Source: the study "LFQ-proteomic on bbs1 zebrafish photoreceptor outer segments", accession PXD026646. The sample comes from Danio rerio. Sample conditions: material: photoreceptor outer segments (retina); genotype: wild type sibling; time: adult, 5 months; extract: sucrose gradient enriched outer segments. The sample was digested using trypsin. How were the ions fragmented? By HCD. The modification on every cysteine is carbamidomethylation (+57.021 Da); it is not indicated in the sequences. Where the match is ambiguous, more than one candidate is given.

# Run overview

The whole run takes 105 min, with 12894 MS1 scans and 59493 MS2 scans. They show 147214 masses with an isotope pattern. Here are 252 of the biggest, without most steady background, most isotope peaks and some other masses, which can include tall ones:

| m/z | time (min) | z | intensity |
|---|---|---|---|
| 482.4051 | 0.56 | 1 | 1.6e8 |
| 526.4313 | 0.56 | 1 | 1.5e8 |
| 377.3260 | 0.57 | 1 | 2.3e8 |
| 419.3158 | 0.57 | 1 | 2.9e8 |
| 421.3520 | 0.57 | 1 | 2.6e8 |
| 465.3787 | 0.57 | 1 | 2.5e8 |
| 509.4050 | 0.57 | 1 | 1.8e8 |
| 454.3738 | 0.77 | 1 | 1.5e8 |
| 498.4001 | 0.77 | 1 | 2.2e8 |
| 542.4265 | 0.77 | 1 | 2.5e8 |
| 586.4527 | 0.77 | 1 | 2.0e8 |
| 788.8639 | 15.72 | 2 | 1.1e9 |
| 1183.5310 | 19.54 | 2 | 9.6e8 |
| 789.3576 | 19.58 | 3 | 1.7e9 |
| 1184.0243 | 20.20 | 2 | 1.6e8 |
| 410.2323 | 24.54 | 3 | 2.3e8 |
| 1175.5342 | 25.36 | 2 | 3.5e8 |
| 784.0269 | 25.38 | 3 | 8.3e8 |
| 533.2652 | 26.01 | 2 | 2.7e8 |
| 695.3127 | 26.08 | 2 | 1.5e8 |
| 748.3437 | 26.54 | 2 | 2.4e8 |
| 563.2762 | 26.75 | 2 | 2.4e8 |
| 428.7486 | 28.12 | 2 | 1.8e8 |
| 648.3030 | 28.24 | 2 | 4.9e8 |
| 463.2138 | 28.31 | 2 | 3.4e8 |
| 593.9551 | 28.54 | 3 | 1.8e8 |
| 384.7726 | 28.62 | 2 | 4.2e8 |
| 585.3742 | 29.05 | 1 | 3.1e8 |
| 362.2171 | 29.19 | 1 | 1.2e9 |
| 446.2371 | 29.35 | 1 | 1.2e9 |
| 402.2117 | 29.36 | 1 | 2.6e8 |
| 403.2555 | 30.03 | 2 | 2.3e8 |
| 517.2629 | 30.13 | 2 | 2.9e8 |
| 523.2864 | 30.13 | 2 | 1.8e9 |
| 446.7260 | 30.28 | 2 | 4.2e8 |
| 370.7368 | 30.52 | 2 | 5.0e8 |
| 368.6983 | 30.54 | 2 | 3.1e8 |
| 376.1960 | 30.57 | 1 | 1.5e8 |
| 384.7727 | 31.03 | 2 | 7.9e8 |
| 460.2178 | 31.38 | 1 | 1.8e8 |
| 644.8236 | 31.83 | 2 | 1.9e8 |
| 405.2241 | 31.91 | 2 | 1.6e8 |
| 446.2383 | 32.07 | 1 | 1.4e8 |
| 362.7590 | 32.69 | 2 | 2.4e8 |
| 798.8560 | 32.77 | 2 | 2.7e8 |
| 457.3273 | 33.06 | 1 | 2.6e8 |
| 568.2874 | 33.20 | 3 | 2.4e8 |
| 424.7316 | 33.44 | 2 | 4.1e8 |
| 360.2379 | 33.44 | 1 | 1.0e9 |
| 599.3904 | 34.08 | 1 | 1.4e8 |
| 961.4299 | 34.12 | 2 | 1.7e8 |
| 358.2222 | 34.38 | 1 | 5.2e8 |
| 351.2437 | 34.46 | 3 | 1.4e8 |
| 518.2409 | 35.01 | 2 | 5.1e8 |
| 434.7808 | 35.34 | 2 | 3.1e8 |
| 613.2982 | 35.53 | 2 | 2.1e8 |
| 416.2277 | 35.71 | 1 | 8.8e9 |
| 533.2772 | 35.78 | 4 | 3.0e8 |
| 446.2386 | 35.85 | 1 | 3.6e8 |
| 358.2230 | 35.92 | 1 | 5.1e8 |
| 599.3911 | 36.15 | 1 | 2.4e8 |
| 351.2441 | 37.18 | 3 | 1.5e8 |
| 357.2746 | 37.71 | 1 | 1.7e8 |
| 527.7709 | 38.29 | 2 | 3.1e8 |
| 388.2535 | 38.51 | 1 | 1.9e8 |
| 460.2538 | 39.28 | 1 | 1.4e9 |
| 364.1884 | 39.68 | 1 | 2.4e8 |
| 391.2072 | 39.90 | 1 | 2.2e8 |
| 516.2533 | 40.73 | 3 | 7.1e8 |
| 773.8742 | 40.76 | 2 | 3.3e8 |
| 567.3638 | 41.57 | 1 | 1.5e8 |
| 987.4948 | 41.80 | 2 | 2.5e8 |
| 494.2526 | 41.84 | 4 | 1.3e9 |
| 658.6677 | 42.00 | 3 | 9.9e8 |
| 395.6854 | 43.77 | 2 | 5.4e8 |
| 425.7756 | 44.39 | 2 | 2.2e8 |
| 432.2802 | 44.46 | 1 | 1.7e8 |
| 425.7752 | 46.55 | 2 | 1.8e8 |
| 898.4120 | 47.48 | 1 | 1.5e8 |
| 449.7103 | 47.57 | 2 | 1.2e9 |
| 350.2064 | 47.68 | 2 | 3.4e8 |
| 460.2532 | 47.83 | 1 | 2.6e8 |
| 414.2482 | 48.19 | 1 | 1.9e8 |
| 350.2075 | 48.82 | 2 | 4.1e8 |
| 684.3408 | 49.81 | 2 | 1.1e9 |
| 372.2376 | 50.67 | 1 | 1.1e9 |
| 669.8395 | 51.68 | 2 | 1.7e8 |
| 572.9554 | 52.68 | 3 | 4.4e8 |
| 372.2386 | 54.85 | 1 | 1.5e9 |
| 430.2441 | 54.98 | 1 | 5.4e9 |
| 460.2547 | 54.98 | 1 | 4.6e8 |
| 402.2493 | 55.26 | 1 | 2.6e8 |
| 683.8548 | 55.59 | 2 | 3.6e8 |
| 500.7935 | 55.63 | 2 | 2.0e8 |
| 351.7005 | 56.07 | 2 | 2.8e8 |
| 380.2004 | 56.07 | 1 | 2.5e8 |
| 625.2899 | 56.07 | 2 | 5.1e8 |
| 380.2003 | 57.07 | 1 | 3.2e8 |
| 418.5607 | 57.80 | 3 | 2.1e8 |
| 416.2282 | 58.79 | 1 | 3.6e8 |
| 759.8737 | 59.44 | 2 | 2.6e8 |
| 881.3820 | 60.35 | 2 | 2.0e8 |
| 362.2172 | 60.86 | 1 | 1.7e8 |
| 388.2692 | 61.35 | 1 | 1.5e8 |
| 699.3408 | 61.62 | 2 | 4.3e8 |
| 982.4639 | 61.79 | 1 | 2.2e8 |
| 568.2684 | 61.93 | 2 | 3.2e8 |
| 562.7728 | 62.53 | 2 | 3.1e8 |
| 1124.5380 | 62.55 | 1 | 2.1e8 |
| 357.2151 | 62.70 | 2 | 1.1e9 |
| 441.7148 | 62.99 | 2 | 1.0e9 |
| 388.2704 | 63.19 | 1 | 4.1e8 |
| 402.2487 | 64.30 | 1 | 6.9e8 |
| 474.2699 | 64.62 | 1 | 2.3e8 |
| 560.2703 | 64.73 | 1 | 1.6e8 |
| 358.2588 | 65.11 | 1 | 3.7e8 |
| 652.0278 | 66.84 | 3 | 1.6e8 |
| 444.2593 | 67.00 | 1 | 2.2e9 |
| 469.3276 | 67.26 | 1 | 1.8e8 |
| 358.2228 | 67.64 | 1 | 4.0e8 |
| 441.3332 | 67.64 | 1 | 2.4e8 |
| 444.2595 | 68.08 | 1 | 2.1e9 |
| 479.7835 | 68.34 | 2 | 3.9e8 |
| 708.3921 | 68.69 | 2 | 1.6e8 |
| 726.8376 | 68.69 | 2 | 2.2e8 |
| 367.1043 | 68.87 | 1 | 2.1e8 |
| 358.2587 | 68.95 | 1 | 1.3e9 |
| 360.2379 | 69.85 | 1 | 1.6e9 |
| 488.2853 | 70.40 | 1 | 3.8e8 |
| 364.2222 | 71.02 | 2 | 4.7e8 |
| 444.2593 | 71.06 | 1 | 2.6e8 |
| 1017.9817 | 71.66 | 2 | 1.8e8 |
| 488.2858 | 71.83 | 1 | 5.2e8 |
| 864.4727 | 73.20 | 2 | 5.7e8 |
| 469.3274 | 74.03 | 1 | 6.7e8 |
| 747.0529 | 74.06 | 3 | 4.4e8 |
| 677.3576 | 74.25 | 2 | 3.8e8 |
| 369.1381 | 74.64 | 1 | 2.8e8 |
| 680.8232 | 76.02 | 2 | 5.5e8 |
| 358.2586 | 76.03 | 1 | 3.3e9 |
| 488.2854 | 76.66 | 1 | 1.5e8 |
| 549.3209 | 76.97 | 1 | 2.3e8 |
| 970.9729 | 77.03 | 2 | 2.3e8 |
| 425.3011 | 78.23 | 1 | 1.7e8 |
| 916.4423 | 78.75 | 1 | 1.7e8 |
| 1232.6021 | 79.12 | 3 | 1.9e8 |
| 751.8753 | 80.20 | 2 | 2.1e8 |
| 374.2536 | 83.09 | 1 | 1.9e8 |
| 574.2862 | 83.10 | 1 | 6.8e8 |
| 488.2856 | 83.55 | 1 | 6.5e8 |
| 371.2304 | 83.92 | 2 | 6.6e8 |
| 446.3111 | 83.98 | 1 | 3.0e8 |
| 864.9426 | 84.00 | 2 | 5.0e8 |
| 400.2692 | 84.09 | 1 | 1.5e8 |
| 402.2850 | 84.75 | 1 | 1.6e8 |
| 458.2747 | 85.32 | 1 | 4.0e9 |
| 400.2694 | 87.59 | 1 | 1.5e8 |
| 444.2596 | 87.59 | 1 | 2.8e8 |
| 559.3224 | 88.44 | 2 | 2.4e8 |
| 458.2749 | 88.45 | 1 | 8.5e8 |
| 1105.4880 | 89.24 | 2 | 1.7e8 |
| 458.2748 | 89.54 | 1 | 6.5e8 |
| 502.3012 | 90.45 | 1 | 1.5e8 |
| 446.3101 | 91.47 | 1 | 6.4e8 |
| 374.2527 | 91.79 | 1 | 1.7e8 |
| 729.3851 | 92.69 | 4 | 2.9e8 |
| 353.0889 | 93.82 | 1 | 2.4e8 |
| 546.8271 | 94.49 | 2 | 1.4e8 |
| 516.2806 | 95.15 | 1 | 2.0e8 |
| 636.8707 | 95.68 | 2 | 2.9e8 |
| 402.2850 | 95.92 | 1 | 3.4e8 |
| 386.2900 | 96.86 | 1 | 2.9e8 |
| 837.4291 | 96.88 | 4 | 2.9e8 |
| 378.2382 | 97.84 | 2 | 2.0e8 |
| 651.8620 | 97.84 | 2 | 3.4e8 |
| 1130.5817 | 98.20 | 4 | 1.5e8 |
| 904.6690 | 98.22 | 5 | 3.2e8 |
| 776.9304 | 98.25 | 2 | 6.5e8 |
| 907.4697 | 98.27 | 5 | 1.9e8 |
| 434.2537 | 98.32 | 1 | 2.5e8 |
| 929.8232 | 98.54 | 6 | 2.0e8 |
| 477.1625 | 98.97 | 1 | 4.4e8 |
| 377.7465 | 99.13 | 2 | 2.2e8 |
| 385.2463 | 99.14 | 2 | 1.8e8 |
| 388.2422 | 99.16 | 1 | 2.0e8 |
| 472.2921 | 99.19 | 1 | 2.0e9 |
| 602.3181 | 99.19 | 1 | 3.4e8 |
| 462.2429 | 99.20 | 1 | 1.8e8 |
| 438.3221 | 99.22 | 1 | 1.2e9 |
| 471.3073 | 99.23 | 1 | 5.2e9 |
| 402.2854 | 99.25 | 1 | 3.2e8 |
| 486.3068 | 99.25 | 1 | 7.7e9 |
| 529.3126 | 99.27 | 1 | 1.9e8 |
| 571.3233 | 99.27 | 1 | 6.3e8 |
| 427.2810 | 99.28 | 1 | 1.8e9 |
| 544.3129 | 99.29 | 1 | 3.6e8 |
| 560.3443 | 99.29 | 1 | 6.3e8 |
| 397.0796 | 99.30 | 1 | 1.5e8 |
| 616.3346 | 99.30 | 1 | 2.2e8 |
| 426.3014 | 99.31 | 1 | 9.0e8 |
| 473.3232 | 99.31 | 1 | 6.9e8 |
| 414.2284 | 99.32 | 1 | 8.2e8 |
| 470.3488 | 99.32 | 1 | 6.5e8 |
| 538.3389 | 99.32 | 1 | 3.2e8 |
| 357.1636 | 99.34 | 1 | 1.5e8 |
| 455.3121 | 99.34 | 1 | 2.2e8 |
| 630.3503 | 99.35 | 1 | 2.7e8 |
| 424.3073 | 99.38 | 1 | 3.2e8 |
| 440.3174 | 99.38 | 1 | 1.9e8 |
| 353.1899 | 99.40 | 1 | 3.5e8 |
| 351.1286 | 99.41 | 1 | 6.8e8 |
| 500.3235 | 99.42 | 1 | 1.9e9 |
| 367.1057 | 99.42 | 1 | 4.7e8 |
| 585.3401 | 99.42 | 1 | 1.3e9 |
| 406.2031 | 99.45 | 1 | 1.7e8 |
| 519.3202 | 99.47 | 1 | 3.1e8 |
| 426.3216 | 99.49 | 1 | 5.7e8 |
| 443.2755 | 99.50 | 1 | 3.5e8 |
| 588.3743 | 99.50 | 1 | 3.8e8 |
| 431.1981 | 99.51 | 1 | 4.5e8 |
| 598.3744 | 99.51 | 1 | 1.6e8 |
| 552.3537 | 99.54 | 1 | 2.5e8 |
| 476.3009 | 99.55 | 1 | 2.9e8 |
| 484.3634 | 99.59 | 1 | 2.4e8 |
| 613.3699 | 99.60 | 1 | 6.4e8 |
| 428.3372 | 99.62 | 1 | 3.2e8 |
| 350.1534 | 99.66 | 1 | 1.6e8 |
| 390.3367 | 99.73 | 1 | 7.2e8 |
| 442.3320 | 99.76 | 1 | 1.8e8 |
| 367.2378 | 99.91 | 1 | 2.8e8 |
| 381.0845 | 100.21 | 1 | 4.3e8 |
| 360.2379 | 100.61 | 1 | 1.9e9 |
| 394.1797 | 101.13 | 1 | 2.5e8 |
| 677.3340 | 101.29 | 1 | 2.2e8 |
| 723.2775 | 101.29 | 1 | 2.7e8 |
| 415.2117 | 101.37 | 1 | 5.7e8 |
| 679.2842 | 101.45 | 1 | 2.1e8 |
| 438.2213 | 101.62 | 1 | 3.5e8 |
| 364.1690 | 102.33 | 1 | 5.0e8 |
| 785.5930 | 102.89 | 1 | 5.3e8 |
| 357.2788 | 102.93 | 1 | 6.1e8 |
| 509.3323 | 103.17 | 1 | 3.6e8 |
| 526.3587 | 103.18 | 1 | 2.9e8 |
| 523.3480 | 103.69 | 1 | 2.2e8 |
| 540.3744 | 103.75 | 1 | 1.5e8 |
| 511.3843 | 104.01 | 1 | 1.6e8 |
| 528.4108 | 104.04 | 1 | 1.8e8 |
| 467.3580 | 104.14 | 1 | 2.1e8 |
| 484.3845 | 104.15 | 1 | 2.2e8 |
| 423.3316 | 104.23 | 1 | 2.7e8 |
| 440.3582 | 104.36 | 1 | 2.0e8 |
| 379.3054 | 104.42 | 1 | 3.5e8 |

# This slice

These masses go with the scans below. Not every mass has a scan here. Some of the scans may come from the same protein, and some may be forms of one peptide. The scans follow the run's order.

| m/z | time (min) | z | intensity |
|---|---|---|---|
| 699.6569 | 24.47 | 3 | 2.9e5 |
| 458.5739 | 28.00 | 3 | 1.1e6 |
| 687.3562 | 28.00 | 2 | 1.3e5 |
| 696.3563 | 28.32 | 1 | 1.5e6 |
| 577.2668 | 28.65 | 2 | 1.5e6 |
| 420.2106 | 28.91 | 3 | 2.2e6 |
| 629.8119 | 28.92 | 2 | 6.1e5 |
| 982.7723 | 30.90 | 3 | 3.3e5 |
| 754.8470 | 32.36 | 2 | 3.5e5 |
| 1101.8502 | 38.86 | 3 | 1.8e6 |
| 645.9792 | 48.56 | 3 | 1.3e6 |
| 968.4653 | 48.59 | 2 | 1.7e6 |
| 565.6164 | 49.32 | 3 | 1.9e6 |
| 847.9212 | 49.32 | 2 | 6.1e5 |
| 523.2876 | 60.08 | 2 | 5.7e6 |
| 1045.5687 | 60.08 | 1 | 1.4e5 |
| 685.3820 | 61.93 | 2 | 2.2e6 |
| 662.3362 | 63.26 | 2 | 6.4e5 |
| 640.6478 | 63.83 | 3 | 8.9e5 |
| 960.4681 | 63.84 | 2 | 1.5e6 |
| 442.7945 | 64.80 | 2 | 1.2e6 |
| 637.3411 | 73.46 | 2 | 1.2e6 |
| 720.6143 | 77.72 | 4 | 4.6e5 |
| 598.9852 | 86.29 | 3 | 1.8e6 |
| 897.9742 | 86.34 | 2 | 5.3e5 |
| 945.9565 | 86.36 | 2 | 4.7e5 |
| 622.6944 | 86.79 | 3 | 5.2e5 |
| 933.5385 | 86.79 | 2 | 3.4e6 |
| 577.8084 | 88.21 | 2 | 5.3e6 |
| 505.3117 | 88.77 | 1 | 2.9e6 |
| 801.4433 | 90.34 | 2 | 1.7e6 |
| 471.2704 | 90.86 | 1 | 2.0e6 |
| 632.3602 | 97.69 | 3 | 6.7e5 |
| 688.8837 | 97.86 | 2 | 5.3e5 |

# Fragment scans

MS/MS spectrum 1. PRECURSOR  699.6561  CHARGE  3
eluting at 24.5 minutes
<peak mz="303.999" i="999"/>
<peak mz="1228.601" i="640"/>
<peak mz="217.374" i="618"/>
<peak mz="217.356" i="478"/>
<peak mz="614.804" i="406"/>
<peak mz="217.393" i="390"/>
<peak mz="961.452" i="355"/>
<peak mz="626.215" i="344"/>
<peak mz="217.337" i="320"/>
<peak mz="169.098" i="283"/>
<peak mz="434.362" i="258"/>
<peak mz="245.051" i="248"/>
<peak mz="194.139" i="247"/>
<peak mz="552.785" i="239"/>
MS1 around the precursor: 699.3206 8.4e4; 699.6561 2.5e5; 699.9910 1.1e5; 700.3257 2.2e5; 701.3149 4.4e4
Possible identities: {"HGDSNDNKPAVGAEEEEVAK with an M+1 precursor": "60%"}
Peaks accounted for: 961.452: y9 | 1228.601: y12 | 614.804: y12++ | 626.215: b6

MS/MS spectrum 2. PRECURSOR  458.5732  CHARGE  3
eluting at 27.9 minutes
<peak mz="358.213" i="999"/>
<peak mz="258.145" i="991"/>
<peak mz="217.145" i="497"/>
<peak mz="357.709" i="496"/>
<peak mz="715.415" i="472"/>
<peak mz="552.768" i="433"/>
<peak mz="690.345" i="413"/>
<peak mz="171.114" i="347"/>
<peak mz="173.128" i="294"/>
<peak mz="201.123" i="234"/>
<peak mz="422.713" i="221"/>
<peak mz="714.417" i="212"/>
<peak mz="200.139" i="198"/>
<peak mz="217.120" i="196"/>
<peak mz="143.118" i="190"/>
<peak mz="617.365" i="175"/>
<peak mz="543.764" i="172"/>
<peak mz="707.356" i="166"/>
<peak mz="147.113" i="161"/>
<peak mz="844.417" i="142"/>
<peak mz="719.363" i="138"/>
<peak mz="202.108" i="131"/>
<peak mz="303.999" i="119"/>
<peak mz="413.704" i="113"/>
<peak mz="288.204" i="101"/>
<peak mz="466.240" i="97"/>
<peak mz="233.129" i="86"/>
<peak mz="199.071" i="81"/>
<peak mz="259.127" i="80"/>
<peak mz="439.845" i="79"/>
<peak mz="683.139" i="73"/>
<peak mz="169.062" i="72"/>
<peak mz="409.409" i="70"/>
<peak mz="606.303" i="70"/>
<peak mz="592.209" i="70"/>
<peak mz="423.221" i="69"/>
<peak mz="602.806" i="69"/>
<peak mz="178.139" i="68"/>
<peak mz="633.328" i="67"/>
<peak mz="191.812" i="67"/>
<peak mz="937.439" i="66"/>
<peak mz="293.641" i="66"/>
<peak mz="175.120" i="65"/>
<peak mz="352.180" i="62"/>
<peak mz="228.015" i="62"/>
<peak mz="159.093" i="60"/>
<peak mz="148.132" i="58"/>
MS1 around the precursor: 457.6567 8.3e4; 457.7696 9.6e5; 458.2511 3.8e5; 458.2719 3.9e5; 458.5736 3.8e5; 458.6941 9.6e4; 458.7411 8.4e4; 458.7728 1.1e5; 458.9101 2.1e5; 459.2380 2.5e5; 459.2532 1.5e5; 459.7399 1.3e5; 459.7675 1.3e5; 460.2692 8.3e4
Possible identities: {"VAVPYHTTEGTAK": "99%"}
Peaks accounted for: 147.113: y1 | 606.303: y6 | 707.356: y7 | 844.417: y8 | 422.713: y8++ | 552.768: y10++ | 171.114: b2 | 200.139: y2-H2O | 201.123: y2-NH3 | 358.213: y4-H2O | 413.704: y8-H2O++ | 543.764: y10-H2O++ | 143.118: a2

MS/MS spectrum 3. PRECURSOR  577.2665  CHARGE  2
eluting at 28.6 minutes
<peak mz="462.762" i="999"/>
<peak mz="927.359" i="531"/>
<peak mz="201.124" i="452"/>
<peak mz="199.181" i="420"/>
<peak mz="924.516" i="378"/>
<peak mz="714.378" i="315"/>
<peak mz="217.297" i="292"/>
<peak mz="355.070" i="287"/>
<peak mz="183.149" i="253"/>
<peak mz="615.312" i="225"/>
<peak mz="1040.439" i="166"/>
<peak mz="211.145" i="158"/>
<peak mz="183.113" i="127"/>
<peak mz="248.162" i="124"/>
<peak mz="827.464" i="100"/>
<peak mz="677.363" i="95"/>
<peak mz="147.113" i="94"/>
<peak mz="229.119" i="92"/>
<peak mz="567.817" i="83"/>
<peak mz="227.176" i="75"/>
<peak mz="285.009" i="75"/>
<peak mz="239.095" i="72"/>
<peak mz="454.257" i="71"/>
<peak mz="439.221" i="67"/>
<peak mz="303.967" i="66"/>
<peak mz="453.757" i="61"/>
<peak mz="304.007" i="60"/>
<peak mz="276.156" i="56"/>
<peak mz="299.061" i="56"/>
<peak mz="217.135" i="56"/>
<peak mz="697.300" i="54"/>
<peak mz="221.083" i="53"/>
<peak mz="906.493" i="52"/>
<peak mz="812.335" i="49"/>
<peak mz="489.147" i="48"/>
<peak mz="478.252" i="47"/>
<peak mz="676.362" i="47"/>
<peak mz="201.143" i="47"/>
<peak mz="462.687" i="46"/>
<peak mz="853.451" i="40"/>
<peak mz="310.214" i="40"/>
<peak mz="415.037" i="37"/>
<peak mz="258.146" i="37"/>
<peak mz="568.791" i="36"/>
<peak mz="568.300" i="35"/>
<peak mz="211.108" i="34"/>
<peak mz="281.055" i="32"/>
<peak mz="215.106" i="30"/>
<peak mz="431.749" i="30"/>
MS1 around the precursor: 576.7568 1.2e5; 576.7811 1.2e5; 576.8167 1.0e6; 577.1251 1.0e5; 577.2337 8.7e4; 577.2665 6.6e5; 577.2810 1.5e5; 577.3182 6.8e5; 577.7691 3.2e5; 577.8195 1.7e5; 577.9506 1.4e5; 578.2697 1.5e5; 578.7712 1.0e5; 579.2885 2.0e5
Possible identities: {"IIDDEEYEK": "99%"}
Peaks accounted for: 147.113: y1 | 276.156: y2 | 439.221: y3 | 697.300: y5 | 812.335: y6 | 927.359: y7 | 1040.439: y8 | 227.176: b2 | 258.146: y2-H2O | 199.181: a2 | 489.147: int. DDEE

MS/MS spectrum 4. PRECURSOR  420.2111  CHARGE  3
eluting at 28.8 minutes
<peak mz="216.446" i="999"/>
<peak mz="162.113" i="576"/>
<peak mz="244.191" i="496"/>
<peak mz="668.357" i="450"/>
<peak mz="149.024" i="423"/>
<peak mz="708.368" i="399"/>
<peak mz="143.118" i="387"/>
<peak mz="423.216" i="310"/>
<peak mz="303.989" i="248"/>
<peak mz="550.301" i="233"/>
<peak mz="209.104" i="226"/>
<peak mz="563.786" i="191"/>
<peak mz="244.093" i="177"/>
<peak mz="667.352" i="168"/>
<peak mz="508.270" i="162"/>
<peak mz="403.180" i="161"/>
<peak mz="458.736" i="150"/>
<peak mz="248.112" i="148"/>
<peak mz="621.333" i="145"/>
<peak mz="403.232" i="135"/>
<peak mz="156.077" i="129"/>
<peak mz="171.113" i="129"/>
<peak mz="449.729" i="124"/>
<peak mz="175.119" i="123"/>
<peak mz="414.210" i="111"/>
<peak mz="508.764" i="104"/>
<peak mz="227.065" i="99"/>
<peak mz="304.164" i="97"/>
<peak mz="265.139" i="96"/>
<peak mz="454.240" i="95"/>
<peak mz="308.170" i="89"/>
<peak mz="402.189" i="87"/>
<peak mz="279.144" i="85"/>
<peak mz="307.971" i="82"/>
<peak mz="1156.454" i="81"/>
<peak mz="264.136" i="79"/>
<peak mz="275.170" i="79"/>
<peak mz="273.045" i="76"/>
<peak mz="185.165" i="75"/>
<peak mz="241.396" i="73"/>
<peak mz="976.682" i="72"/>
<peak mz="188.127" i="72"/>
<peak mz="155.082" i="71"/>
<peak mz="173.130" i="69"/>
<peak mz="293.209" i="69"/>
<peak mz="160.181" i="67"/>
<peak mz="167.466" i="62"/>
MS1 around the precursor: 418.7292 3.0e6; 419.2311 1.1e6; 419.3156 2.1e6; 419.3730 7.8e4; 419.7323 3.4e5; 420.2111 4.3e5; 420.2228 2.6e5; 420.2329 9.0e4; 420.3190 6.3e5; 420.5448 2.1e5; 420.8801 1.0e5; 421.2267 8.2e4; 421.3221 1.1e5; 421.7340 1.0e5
Possible identities: {"DQVAHSAFVER": "99%"}
Peaks accounted for: 175.119: y1 | 304.164: y2 | 403.232: y3 | 550.301: y4 | 621.333: y5 | 708.368: y6 | 423.216: y7++ | 458.736: y8++ | 508.270: y9++ | 244.093: b2 | 449.729: y8-H2O++ | 563.786: y10-NH3++ | 227.065: b2-NH3 | 414.210: prec-H2O+++ | 308.170: int. VAH

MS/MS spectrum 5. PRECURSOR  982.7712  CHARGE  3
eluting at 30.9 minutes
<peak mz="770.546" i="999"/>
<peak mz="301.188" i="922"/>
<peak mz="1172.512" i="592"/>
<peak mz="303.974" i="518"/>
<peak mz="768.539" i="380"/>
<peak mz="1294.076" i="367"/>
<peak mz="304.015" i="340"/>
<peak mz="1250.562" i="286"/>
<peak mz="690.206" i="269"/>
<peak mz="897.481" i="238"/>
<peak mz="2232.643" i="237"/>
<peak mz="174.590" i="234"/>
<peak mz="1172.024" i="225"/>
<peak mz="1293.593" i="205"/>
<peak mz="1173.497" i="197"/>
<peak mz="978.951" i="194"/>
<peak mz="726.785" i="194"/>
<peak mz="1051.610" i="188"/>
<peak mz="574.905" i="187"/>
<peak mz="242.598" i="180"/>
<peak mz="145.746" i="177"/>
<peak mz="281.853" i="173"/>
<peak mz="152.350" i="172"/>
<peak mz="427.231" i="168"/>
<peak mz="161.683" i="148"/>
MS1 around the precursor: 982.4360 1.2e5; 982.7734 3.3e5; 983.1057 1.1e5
Possible identities: no reliable match

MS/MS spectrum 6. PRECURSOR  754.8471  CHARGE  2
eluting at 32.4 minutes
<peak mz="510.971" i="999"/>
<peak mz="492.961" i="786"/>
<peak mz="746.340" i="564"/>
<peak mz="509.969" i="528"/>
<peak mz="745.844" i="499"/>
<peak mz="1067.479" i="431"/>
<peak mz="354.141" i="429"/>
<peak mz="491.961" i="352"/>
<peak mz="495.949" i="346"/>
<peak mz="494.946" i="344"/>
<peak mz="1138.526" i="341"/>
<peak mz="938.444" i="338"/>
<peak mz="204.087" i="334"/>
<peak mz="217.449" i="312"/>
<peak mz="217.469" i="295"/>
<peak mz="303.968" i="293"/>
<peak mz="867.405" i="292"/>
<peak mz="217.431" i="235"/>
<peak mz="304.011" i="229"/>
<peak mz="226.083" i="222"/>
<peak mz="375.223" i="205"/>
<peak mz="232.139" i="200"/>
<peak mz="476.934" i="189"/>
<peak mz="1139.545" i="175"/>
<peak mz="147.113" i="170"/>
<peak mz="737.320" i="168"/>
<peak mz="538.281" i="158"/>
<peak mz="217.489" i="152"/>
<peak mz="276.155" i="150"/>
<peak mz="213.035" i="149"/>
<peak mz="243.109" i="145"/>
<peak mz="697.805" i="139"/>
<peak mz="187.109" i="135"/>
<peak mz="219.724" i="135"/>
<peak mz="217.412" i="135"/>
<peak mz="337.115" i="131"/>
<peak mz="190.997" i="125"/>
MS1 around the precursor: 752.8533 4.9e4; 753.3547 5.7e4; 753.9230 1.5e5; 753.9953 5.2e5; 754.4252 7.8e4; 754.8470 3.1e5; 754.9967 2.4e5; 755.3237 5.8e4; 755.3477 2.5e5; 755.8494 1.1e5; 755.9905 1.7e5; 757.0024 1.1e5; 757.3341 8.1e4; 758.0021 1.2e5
Possible identities: {"QNQAEAEAEYVEK": "99%"}
Peaks accounted for: 147.113: y1 | 276.155: y2 | 375.223: y3 | 538.281: y4 | 867.405: y7 | 938.444: y8 | 1067.479: y9 | 1138.526: y10 | 243.109: b2 | 226.083: b2-NH3 | 354.141: b3-NH3 | 745.844: prec-H2O++ | 746.340: prec-NH3++

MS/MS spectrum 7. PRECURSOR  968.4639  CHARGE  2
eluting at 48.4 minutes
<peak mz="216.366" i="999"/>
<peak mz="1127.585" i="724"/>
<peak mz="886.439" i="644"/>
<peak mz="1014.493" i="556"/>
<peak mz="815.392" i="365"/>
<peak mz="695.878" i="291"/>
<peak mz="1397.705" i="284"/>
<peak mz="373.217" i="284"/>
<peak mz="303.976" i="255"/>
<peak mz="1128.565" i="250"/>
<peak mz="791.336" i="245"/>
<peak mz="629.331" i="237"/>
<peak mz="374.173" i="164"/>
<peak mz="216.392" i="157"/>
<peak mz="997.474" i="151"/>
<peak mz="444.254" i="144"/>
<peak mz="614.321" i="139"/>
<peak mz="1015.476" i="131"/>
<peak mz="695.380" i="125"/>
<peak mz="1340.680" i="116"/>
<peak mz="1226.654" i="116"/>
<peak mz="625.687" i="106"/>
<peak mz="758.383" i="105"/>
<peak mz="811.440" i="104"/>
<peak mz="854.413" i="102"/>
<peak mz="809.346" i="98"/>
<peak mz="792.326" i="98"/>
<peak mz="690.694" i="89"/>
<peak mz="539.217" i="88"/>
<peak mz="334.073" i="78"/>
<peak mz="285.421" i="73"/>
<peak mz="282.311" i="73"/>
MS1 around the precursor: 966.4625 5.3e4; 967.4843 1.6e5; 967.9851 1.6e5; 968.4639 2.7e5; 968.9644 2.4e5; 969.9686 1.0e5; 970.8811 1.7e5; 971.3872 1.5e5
Possible identities: {"EVYM(+15.99)GNVLQAGEGQAPTR": "99%"}
Peaks accounted for: 373.217: y3 | 444.254: y4 | 629.331: y6 | 758.383: y7 | 815.392: y8 | 886.439: y9 | 1014.493: y10 | 1127.585: y11 | 1226.654: y12 | 1340.680: y13 | 1397.705: y14 | 854.413: y16++ | 539.217: b4 | 809.346: b7 | 997.474: y10-NH3 | 374.173: b3-H2O | 791.336: b7-H2O | 792.326: b7-NH3

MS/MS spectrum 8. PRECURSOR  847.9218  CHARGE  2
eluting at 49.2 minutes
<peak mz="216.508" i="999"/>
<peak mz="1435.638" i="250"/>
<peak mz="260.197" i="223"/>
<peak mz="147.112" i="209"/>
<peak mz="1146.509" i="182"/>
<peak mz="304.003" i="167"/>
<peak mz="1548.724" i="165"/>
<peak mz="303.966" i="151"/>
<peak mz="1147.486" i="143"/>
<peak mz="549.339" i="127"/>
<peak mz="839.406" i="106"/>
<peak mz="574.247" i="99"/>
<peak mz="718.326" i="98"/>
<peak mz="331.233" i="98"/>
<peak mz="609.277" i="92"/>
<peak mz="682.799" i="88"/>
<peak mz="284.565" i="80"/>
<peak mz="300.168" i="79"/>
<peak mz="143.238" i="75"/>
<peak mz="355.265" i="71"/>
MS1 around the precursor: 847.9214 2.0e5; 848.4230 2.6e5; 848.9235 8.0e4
Possible identities: {"NSSISREEQDAFAIK": "90%"}
Peaks accounted for: 147.112: y1 | 260.197: y2 | 331.233: y3 | 549.339: y5 | 1146.509: b10 | 609.277: b11++ | 682.799: b12++ | 1435.638: b13 | 718.326: b13++ | 1548.724: b14 | 839.406: prec-NH3++

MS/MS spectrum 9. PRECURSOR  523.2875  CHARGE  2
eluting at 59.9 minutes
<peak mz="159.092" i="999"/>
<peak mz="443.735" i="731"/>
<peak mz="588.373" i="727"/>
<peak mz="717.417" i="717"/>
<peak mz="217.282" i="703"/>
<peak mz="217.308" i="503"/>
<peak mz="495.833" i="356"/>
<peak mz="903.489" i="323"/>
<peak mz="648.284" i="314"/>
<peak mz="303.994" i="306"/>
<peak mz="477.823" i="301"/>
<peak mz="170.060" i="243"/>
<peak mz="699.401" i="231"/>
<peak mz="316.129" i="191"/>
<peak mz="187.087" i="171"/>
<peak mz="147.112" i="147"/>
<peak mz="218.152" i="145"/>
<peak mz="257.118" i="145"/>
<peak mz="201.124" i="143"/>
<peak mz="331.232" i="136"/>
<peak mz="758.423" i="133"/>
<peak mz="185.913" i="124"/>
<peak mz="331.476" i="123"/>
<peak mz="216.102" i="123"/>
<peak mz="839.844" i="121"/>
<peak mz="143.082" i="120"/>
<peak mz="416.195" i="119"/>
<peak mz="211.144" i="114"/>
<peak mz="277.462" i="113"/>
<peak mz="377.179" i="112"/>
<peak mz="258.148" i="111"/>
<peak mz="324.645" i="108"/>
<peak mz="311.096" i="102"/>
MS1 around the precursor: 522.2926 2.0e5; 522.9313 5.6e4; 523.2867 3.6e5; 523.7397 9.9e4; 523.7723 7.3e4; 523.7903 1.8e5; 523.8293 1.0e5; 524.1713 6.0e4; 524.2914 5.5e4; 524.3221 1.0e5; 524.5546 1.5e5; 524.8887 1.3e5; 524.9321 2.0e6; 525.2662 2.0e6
Possible identities: {"AAWESGILAK": "99%"}
Peaks accounted for: 147.112: y1 | 218.152: y2 | 331.232: y3 | 588.373: y6 | 717.417: y7 | 903.489: y8 | 143.082: b2 | 201.124: y2-NH3 | 699.401: y7-H2O | 443.735: y8-NH3++ | 316.129: int. WE | 159.092: imm(W)

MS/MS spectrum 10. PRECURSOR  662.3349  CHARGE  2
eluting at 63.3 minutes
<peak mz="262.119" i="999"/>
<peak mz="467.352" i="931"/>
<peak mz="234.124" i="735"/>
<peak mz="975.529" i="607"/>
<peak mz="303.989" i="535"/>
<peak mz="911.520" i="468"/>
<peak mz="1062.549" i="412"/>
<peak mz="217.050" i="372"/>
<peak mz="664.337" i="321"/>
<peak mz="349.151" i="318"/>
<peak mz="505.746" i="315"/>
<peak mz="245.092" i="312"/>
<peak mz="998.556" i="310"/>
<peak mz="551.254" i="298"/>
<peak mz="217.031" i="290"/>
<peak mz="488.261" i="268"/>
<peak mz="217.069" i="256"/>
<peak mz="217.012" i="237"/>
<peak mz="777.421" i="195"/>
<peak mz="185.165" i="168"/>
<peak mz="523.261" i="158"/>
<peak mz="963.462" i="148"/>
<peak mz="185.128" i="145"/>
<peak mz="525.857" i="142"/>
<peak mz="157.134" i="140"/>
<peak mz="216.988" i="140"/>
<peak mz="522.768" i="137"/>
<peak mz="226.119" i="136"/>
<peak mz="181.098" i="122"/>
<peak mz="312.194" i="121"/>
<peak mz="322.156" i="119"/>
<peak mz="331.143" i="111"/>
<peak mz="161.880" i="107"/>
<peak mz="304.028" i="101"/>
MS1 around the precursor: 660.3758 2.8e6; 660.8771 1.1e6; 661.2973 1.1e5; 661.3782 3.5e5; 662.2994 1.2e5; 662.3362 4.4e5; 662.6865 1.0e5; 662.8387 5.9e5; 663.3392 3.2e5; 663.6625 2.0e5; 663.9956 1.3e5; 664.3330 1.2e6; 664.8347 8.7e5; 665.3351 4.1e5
Possible identities: {"NFSPTLIADM(+15.99)AK": "90%"}
Peaks accounted for: 551.254: y5 | 664.337: y6 | 777.421: y7 | 975.529: y9 | 488.261: y9++ | 1062.549: y10 | 262.119: b2 | 349.151: b3 | 911.520: y9-CH4SO | 998.556: y10-CH4SO | 522.768: y10-H2O++ | 523.261: y10-NH3++ | 245.092: b2-NH3 | 331.143: b3-H2O | 234.124: a2 | 157.134: int. IA-CO | 185.128: int. IA | 312.194: int. PTL

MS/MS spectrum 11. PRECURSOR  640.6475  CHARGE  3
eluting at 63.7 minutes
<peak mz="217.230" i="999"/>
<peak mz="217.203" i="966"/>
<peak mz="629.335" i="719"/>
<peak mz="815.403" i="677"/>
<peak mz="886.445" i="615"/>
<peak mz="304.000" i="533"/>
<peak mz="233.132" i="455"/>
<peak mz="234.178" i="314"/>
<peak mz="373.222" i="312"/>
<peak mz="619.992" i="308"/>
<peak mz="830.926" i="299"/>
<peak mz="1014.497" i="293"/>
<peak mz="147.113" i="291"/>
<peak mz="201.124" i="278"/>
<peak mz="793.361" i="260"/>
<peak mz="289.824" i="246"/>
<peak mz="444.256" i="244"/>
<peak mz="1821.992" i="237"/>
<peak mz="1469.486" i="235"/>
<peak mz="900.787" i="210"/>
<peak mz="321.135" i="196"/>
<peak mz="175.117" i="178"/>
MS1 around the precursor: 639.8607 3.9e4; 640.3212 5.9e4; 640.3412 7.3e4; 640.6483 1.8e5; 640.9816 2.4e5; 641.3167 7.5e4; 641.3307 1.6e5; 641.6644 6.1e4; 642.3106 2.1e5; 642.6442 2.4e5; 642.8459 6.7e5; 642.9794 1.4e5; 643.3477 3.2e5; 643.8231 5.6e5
Against scan 7, this peptide measures about 15.99 Da lighter. Recurring here: scan 7's y3, y4, y6, y8, y9 and y10. Shifted by that mass: scan 7's b7 to 793.361.
Possible identities: {"EVYMGNVLQAGEGQAPTR": "90%"}
Peaks accounted for: 175.117: y1 | 373.222: y3 | 444.256: y4 | 629.335: y6 | 815.403: y8 | 886.445: y9 | 1014.497: y10 | 793.361: b7 | 201.124: a2

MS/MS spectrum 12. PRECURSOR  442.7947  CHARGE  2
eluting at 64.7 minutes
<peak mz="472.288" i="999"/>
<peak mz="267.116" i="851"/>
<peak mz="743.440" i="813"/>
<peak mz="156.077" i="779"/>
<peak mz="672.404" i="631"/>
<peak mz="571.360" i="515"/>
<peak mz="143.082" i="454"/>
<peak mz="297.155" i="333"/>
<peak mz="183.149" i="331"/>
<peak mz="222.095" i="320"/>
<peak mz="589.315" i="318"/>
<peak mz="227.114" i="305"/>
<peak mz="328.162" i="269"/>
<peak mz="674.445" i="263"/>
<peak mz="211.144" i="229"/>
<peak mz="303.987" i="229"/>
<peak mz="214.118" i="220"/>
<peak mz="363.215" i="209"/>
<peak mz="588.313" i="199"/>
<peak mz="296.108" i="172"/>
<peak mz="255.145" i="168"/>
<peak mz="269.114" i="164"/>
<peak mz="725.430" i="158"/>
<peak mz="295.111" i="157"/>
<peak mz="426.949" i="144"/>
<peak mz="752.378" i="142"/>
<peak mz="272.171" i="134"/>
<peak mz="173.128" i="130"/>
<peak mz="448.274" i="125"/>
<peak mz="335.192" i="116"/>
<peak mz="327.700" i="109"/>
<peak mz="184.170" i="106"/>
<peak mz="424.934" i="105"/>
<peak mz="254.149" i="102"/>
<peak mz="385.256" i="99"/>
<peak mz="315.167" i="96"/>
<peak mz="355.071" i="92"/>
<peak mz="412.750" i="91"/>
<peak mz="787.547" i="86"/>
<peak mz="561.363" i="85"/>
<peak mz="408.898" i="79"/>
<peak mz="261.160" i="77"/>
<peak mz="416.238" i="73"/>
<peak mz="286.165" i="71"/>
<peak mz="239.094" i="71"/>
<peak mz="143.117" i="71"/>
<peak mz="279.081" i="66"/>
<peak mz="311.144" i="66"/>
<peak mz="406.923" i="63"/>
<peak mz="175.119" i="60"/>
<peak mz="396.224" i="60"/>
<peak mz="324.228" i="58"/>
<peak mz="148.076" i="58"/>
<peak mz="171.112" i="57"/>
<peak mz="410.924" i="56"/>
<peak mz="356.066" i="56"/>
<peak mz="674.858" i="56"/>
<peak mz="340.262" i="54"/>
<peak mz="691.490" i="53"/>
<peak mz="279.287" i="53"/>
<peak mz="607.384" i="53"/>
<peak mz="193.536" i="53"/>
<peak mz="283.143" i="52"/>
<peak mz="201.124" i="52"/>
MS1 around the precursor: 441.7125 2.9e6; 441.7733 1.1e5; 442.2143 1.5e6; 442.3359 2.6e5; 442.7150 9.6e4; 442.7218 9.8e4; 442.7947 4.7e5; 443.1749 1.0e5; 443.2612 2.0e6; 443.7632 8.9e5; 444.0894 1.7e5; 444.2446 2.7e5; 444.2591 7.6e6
Possible identities: {"PLIILTSK": "55%"}
Peaks accounted for: 335.192: y3 | 448.274: y4 | 561.363: y5 | 674.445: y6 | 211.144: b2 | 324.228: b3 | 183.149: a2

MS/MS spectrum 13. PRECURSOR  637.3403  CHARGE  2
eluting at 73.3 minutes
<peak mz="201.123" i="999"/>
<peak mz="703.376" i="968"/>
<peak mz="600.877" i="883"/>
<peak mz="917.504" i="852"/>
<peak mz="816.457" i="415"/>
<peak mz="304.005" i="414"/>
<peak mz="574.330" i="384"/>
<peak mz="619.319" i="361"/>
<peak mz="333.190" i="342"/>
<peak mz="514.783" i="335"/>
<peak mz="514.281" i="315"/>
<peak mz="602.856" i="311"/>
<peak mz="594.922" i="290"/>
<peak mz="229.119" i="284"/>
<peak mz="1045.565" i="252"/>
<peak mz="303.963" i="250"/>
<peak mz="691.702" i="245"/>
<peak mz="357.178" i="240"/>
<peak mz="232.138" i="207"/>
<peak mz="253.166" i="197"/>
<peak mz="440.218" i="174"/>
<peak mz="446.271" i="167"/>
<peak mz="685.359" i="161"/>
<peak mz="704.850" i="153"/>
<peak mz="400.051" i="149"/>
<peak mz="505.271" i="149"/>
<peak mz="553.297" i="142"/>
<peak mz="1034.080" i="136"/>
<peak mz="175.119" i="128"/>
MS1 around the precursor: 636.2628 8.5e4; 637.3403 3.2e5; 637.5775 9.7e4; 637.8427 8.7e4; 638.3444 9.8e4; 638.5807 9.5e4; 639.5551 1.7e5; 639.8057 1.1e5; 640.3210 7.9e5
Possible identities: {"DLQTLEQLTGR": "99%"}
Peaks accounted for: 175.119: y1 | 232.138: y2 | 333.190: y3 | 446.271: y4 | 574.330: y5 | 703.376: y6 | 816.457: y7 | 917.504: y8 | 1045.565: y9 | 229.119: b2 | 357.178: b3 | 685.359: y6-H2O | 514.281: y9-H2O++ | 440.218: b4-H2O | 553.297: b5-H2O | 201.123: a2 | 514.783: y9-H2O++ isotope

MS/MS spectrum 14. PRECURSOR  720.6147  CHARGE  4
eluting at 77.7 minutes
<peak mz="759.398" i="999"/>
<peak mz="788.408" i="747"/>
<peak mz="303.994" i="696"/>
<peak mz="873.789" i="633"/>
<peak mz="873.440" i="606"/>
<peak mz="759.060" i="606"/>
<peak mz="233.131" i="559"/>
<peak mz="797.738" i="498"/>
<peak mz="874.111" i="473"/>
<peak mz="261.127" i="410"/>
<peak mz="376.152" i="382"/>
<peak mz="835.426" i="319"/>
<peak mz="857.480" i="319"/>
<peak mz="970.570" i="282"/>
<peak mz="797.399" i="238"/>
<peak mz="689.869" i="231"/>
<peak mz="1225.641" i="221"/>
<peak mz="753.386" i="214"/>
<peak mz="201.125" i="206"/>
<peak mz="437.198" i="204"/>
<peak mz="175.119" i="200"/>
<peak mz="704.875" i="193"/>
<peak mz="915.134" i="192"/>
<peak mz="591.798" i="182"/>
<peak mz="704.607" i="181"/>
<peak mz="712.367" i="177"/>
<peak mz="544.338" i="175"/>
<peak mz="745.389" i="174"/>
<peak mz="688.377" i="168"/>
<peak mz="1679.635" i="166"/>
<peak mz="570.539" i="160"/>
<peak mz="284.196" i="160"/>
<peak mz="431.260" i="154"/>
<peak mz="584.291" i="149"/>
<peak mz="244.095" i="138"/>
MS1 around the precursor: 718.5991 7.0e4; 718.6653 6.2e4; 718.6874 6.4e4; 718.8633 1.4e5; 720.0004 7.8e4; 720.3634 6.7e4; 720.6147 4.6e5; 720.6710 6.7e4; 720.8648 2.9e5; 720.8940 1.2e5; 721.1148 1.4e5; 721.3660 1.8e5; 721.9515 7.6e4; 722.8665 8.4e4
Possible identities: {"M(+15.99)LDIDPDRVNINGGAVSLGHPIGMSGAR with an M+1 precursor": "90%"}
Peaks accounted for: 175.119: y1 | 788.408: y8 | 591.798: y12++ | 688.377: y21+++ | 759.060: y23+++ | 797.399: y24+++ | 873.440: y26+++ | 261.127: b2 | 376.152: b3 | 233.131: a2 | 759.398: y23+++ isotope | 797.738: y24+++ isotope

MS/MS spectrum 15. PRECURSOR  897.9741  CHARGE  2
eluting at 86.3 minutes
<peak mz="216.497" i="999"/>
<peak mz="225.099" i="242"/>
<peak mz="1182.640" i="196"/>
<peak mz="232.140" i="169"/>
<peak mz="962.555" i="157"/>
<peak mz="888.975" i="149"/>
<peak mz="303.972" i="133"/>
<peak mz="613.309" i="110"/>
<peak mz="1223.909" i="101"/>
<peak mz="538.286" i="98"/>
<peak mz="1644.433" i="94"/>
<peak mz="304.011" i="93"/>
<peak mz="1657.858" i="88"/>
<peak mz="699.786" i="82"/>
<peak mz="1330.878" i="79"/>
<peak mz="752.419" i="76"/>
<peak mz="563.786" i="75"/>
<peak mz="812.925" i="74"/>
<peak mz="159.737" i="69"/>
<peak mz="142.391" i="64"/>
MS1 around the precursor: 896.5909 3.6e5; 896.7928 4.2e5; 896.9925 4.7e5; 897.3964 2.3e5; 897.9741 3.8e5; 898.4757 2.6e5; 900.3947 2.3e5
Possible identities: {"HSQFIGYPITLYVEK": "90%"}
Peaks accounted for: 538.286: y4 | 752.419: y6 | 962.555: y8 | 1182.640: y10 | 225.099: b2 | 613.309: b5 | 563.786: b10-H2O++ | 888.975: prec-H2O++

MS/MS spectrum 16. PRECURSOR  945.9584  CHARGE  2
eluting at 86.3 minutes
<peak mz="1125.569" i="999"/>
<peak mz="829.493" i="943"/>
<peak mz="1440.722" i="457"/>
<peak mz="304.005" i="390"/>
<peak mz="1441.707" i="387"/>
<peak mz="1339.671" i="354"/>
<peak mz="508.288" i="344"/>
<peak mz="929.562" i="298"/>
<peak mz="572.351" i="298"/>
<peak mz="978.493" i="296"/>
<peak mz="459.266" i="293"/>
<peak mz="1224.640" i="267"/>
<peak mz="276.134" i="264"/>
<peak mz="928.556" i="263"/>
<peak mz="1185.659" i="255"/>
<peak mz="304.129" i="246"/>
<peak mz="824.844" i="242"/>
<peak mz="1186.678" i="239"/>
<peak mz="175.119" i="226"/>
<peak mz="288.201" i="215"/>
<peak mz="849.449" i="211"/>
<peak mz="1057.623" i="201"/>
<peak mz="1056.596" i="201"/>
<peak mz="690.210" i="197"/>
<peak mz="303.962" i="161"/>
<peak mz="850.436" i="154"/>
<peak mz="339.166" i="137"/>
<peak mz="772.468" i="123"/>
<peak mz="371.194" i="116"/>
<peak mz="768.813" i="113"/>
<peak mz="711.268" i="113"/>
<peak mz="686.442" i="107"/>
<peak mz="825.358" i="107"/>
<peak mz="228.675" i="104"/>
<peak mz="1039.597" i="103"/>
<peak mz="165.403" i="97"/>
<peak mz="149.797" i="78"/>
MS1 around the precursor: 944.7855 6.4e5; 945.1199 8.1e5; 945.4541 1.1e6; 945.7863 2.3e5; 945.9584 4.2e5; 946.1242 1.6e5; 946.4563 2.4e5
Possible identities: {"SSFQTDVFENNIGYLR with an M+1 precursor": "99%"}
Peaks accounted for: 175.119: y1 | 288.201: y2 | 508.288: y4 | 849.449: y7 | 978.493: y8 | 1125.569: y9 | 1224.640: y10 | 1339.671: y11 | 1440.722: y12 | 304.129: b3-H2O

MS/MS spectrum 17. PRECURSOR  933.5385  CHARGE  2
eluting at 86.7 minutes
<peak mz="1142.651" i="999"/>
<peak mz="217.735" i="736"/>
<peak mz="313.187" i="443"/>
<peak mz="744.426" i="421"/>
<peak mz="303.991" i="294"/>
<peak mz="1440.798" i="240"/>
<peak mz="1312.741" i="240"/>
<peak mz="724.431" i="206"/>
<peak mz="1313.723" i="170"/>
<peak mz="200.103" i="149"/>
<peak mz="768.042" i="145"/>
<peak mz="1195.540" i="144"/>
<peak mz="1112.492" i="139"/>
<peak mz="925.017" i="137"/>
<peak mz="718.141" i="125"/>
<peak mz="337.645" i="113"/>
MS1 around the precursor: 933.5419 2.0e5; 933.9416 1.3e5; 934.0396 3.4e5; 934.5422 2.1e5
Possible identities: {"QALLGAGLPLSTPATTINK": "90%"}
Peaks accounted for: 744.426: y7 | 1142.651: y11 | 1312.741: y13 | 1440.798: y15 | 200.103: b2 | 313.187: b3 | 724.431: b8 | 925.017: prec-NH3++

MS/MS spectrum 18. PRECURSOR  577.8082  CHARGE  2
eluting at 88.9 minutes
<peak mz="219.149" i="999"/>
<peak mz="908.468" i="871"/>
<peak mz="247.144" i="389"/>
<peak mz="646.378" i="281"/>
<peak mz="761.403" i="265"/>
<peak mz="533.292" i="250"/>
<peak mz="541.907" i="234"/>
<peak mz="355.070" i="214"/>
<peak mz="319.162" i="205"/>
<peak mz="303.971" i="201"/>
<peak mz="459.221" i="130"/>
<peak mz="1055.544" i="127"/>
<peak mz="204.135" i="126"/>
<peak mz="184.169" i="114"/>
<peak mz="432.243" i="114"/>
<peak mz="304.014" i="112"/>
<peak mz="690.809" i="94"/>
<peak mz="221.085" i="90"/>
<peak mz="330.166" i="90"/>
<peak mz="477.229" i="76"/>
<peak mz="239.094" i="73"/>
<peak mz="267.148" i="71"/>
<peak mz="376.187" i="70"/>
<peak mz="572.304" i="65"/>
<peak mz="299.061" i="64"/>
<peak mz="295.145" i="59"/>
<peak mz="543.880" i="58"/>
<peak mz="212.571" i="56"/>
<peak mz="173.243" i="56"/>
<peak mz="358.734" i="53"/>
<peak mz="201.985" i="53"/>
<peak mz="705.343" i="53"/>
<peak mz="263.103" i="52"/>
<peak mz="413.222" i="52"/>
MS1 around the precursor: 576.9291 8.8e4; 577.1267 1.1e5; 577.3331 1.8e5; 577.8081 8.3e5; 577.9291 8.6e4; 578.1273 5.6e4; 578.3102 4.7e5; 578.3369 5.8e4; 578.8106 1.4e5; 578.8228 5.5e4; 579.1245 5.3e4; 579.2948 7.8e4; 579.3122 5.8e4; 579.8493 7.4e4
Possible identities: {"VFFDITIDGK": "99%"}
Peaks accounted for: 204.135: y2 | 319.162: y3 | 432.243: y4 | 533.292: y5 | 267.148: y5++ | 646.378: y6 | 761.403: y7 | 908.468: y8 | 1055.544: y9 | 247.144: b2 | 219.149: a2 | 263.103: int. FD | 295.145: int. FF | 330.166: int. DIT | 376.187: int. FDI

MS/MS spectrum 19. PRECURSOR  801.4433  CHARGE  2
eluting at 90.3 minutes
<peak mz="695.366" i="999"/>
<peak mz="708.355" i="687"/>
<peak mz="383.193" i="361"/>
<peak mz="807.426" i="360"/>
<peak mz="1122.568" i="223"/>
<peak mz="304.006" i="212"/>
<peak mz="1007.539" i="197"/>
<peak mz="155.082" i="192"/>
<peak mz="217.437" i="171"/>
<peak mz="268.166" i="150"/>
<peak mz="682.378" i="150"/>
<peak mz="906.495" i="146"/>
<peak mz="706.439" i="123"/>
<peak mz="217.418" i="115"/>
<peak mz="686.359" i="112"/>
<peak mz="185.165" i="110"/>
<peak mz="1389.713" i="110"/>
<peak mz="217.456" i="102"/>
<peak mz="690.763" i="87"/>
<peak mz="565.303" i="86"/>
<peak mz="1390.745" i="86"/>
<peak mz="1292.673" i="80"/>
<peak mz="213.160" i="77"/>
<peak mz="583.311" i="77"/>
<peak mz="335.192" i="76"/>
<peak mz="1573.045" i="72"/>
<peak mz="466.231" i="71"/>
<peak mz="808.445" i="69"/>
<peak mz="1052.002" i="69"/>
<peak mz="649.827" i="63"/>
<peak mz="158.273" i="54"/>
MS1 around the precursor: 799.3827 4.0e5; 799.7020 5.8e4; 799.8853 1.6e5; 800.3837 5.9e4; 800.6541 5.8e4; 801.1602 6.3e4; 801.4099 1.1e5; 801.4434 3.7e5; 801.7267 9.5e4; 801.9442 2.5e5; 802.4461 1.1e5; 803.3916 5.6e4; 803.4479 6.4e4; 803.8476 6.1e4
Possible identities: {"LVPGLDTVVPFESTK": "99%"}
Peaks accounted for: 335.192: y3 | 708.355: y6 | 807.426: y7 | 906.495: y8 | 1007.539: y9 | 1122.568: y10 | 1292.673: y12 | 695.366: y13++ | 213.160: b2 | 686.359: y13-H2O++ | 185.165: a2 | 155.082: int. PG | 268.166: int. PGL | 383.193: int. PGLD | 583.311: int. PGLDTV

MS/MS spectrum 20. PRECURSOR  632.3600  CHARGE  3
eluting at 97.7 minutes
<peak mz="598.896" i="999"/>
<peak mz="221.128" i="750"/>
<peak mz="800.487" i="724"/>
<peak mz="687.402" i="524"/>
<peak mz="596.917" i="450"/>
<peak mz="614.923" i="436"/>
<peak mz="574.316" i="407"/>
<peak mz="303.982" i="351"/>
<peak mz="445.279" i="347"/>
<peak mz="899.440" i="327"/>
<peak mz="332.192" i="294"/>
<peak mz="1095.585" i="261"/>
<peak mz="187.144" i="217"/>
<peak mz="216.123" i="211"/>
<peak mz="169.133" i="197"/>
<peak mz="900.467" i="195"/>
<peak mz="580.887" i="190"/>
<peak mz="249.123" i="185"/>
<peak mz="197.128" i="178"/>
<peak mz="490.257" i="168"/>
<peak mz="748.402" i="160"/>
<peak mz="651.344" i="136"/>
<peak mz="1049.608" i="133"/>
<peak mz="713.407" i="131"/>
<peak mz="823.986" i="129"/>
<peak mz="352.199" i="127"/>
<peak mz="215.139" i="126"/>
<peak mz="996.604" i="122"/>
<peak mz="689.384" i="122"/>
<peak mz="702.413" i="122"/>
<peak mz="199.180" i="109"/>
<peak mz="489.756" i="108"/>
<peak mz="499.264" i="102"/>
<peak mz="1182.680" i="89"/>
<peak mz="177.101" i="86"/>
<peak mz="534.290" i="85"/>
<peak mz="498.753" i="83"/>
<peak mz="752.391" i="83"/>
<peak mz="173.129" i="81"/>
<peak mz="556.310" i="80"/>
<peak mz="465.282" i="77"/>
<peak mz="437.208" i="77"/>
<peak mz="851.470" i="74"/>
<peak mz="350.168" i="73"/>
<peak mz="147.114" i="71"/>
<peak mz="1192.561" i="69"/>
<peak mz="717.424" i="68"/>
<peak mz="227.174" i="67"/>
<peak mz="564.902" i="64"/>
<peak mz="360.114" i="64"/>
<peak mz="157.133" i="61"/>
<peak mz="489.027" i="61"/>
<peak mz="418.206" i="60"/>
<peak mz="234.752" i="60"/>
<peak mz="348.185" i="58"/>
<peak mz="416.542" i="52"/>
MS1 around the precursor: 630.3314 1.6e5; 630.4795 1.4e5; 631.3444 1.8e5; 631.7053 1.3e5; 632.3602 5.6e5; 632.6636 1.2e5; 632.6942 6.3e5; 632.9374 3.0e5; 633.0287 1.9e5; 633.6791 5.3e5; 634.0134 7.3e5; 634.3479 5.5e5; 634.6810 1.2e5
Possible identities: {"TFTIHLGEPVLLEIGQK": "99%"}
Peaks accounted for: 147.114: y1 | 332.192: y3 | 445.279: y4 | 574.316: y5 | 687.402: y6 | 800.487: y7 | 996.604: y9 | 1182.680: y11 | 823.986: y15++ | 249.123: b2 | 350.168: b3 | 713.407: b6 | 498.753: b9++ | 1095.585: b10 | 556.310: y5-H2O | 489.756: b9-H2O++ | 221.128: a2 | 169.133: int. PV-CO | 187.144: int. TI-CO | 197.128: int. PV | 199.180: int. LL-CO | 215.139: int. TI | 227.174: int. LL | 352.199: int. TIH | 465.282: int. TIHL | 499.264: int. FTIH

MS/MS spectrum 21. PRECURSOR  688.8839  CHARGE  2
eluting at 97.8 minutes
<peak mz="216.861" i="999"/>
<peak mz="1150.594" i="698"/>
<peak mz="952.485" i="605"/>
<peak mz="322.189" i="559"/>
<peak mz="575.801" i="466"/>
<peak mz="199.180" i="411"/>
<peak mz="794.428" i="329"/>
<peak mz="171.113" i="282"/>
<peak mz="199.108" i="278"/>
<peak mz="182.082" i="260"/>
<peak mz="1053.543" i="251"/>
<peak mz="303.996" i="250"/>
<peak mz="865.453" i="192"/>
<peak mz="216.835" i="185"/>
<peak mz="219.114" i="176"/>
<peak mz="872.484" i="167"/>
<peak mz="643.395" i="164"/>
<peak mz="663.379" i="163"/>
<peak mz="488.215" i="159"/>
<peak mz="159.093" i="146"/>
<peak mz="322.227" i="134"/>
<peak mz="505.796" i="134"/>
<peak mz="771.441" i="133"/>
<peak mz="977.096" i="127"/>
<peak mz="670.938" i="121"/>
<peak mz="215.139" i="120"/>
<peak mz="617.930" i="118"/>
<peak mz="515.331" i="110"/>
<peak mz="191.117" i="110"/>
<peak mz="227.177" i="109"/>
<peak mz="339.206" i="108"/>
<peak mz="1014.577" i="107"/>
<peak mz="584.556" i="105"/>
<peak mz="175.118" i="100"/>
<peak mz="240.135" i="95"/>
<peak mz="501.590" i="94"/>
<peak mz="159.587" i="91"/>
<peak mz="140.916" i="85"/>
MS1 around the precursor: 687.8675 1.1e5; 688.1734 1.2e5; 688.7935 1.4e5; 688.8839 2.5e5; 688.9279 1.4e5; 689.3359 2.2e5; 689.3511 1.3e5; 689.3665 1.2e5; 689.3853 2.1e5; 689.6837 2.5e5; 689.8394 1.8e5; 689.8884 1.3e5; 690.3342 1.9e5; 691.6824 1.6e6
Possible identities: {"ILPTSAMILDFR": "99%"}
Peaks accounted for: 175.118: y1 | 322.189: y2 | 663.379: y5 | 794.428: y6 | 865.453: y7 | 952.485: y8 | 1053.543: y9 | 1150.594: y10 | 575.801: y10++ | 227.177: b2 | 199.180: a2 | 171.113: int. PT-CO | 199.108: int. PT | 488.215: int. PTSAM

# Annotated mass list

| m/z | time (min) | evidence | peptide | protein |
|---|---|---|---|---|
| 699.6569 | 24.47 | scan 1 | HGDSNDNKPAVGAEEEEVAK with an M+1 precursor (uncertain) | slc8a4a, if the peptide is right |
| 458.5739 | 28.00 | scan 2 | VAVPYHTTEGTAK | slc8a4a |
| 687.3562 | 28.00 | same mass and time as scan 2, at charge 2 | VAVPYHTTEGTAK | slc8a4a |
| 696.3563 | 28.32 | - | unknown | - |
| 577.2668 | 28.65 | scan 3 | IIDDEEYEK | slc8a4a |
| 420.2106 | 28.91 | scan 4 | DQVAHSAFVER | hsp90ab1 |
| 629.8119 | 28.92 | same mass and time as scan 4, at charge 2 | DQVAHSAFVER | hsp90ab1 |
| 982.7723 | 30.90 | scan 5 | unknown | - |
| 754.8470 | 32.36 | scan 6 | QNQAEAEAEYVEK | pccb |
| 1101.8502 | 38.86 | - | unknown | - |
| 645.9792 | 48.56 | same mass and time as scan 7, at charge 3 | EVYM(+15.99)GNVLQAGEGQAPTR | acat1 |
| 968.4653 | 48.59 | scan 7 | EVYM(+15.99)GNVLQAGEGQAPTR | acat1 |
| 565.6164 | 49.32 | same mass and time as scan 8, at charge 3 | NSSISREEQDAFAIK | acat1 |
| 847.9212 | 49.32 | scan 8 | NSSISREEQDAFAIK | acat1 |
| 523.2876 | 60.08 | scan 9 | AAWESGILAK | acat1 |
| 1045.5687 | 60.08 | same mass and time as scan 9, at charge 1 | AAWESGILAK | acat1 |
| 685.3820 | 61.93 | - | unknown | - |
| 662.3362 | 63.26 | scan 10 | NFSPTLIADM(+15.99)AK | rbp3 |
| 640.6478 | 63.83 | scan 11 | EVYMGNVLQAGEGQAPTR | acat1 |
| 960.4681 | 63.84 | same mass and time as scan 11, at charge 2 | EVYMGNVLQAGEGQAPTR | acat1 |
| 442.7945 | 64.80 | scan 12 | PLIILTSK (uncertain) | rbp3, if the peptide is right |
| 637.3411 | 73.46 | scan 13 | DLQTLEQLTGR | rbp3 |
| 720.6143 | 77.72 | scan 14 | M(+15.99)LDIDPDRVNINGGAVSLGHPIGMSGAR with an M+1 precursor | acat1 |
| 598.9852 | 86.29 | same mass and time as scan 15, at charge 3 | HSQFIGYPITLYVEK | hsp90ab1 |
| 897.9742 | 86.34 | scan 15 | HSQFIGYPITLYVEK | hsp90ab1 |
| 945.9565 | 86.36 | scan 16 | SSFQTDVFENNIGYLR with an M+1 precursor | rbp3 |
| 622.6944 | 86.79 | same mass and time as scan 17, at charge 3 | QALLGAGLPLSTPATTINK | acat1 |
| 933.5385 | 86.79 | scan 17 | QALLGAGLPLSTPATTINK | acat1 |
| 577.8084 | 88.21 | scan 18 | VFFDITIDGK | ppiab |
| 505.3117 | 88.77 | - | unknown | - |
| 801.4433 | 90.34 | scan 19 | LVPGLDTVVPFESTK | pccb |
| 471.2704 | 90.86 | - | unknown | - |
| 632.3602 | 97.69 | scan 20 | TFTIHLGEPVLLEIGQK | slc8a4a |
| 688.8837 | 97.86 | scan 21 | ILPTSAMILDFR | rbp3 |

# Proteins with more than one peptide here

- Scans 2, 3 and 20: 3 peptides of Solute carrier family 8 member 4a isoform X1 (slc8a4a, A0A8M3B4U8). These scans cover residues 580-592, 619-627 and 630-646 of its 939 residues. Scan 1 may belong here too.
- Scans 4 and 15: 2 peptides of Heat shock protein HSP 90-beta (hsp90ab1, O57521). These scans cover residues 204-218 and 491-501 of its 725 residues.
- Scans 6 and 19: 2 peptides of Propionyl-CoA carboxylase beta chain, mitochondrial (pccb, Q6NWC8). These scans cover residues 314-328 and 493-505 of its 557 residues.
- Scans 7, 8, 9, 11, 14 and 17: 5 peptides of Acetyl-CoA acetyltransferase, mitochondrial (acat1, Q6AZA0). These scans cover residues 81-117, 196-210, 217-226 and 359-386 of its 420 residues.
- Scans 10, 13, 16 and 21: 4 peptides of Retinol-binding protein 3 isoform X1 (rbp3, A0AC58GUV7). These scans cover residues 21-32, 156-167, 409-424 and 499-509 of its 615 residues. Scan 12 may belong here too.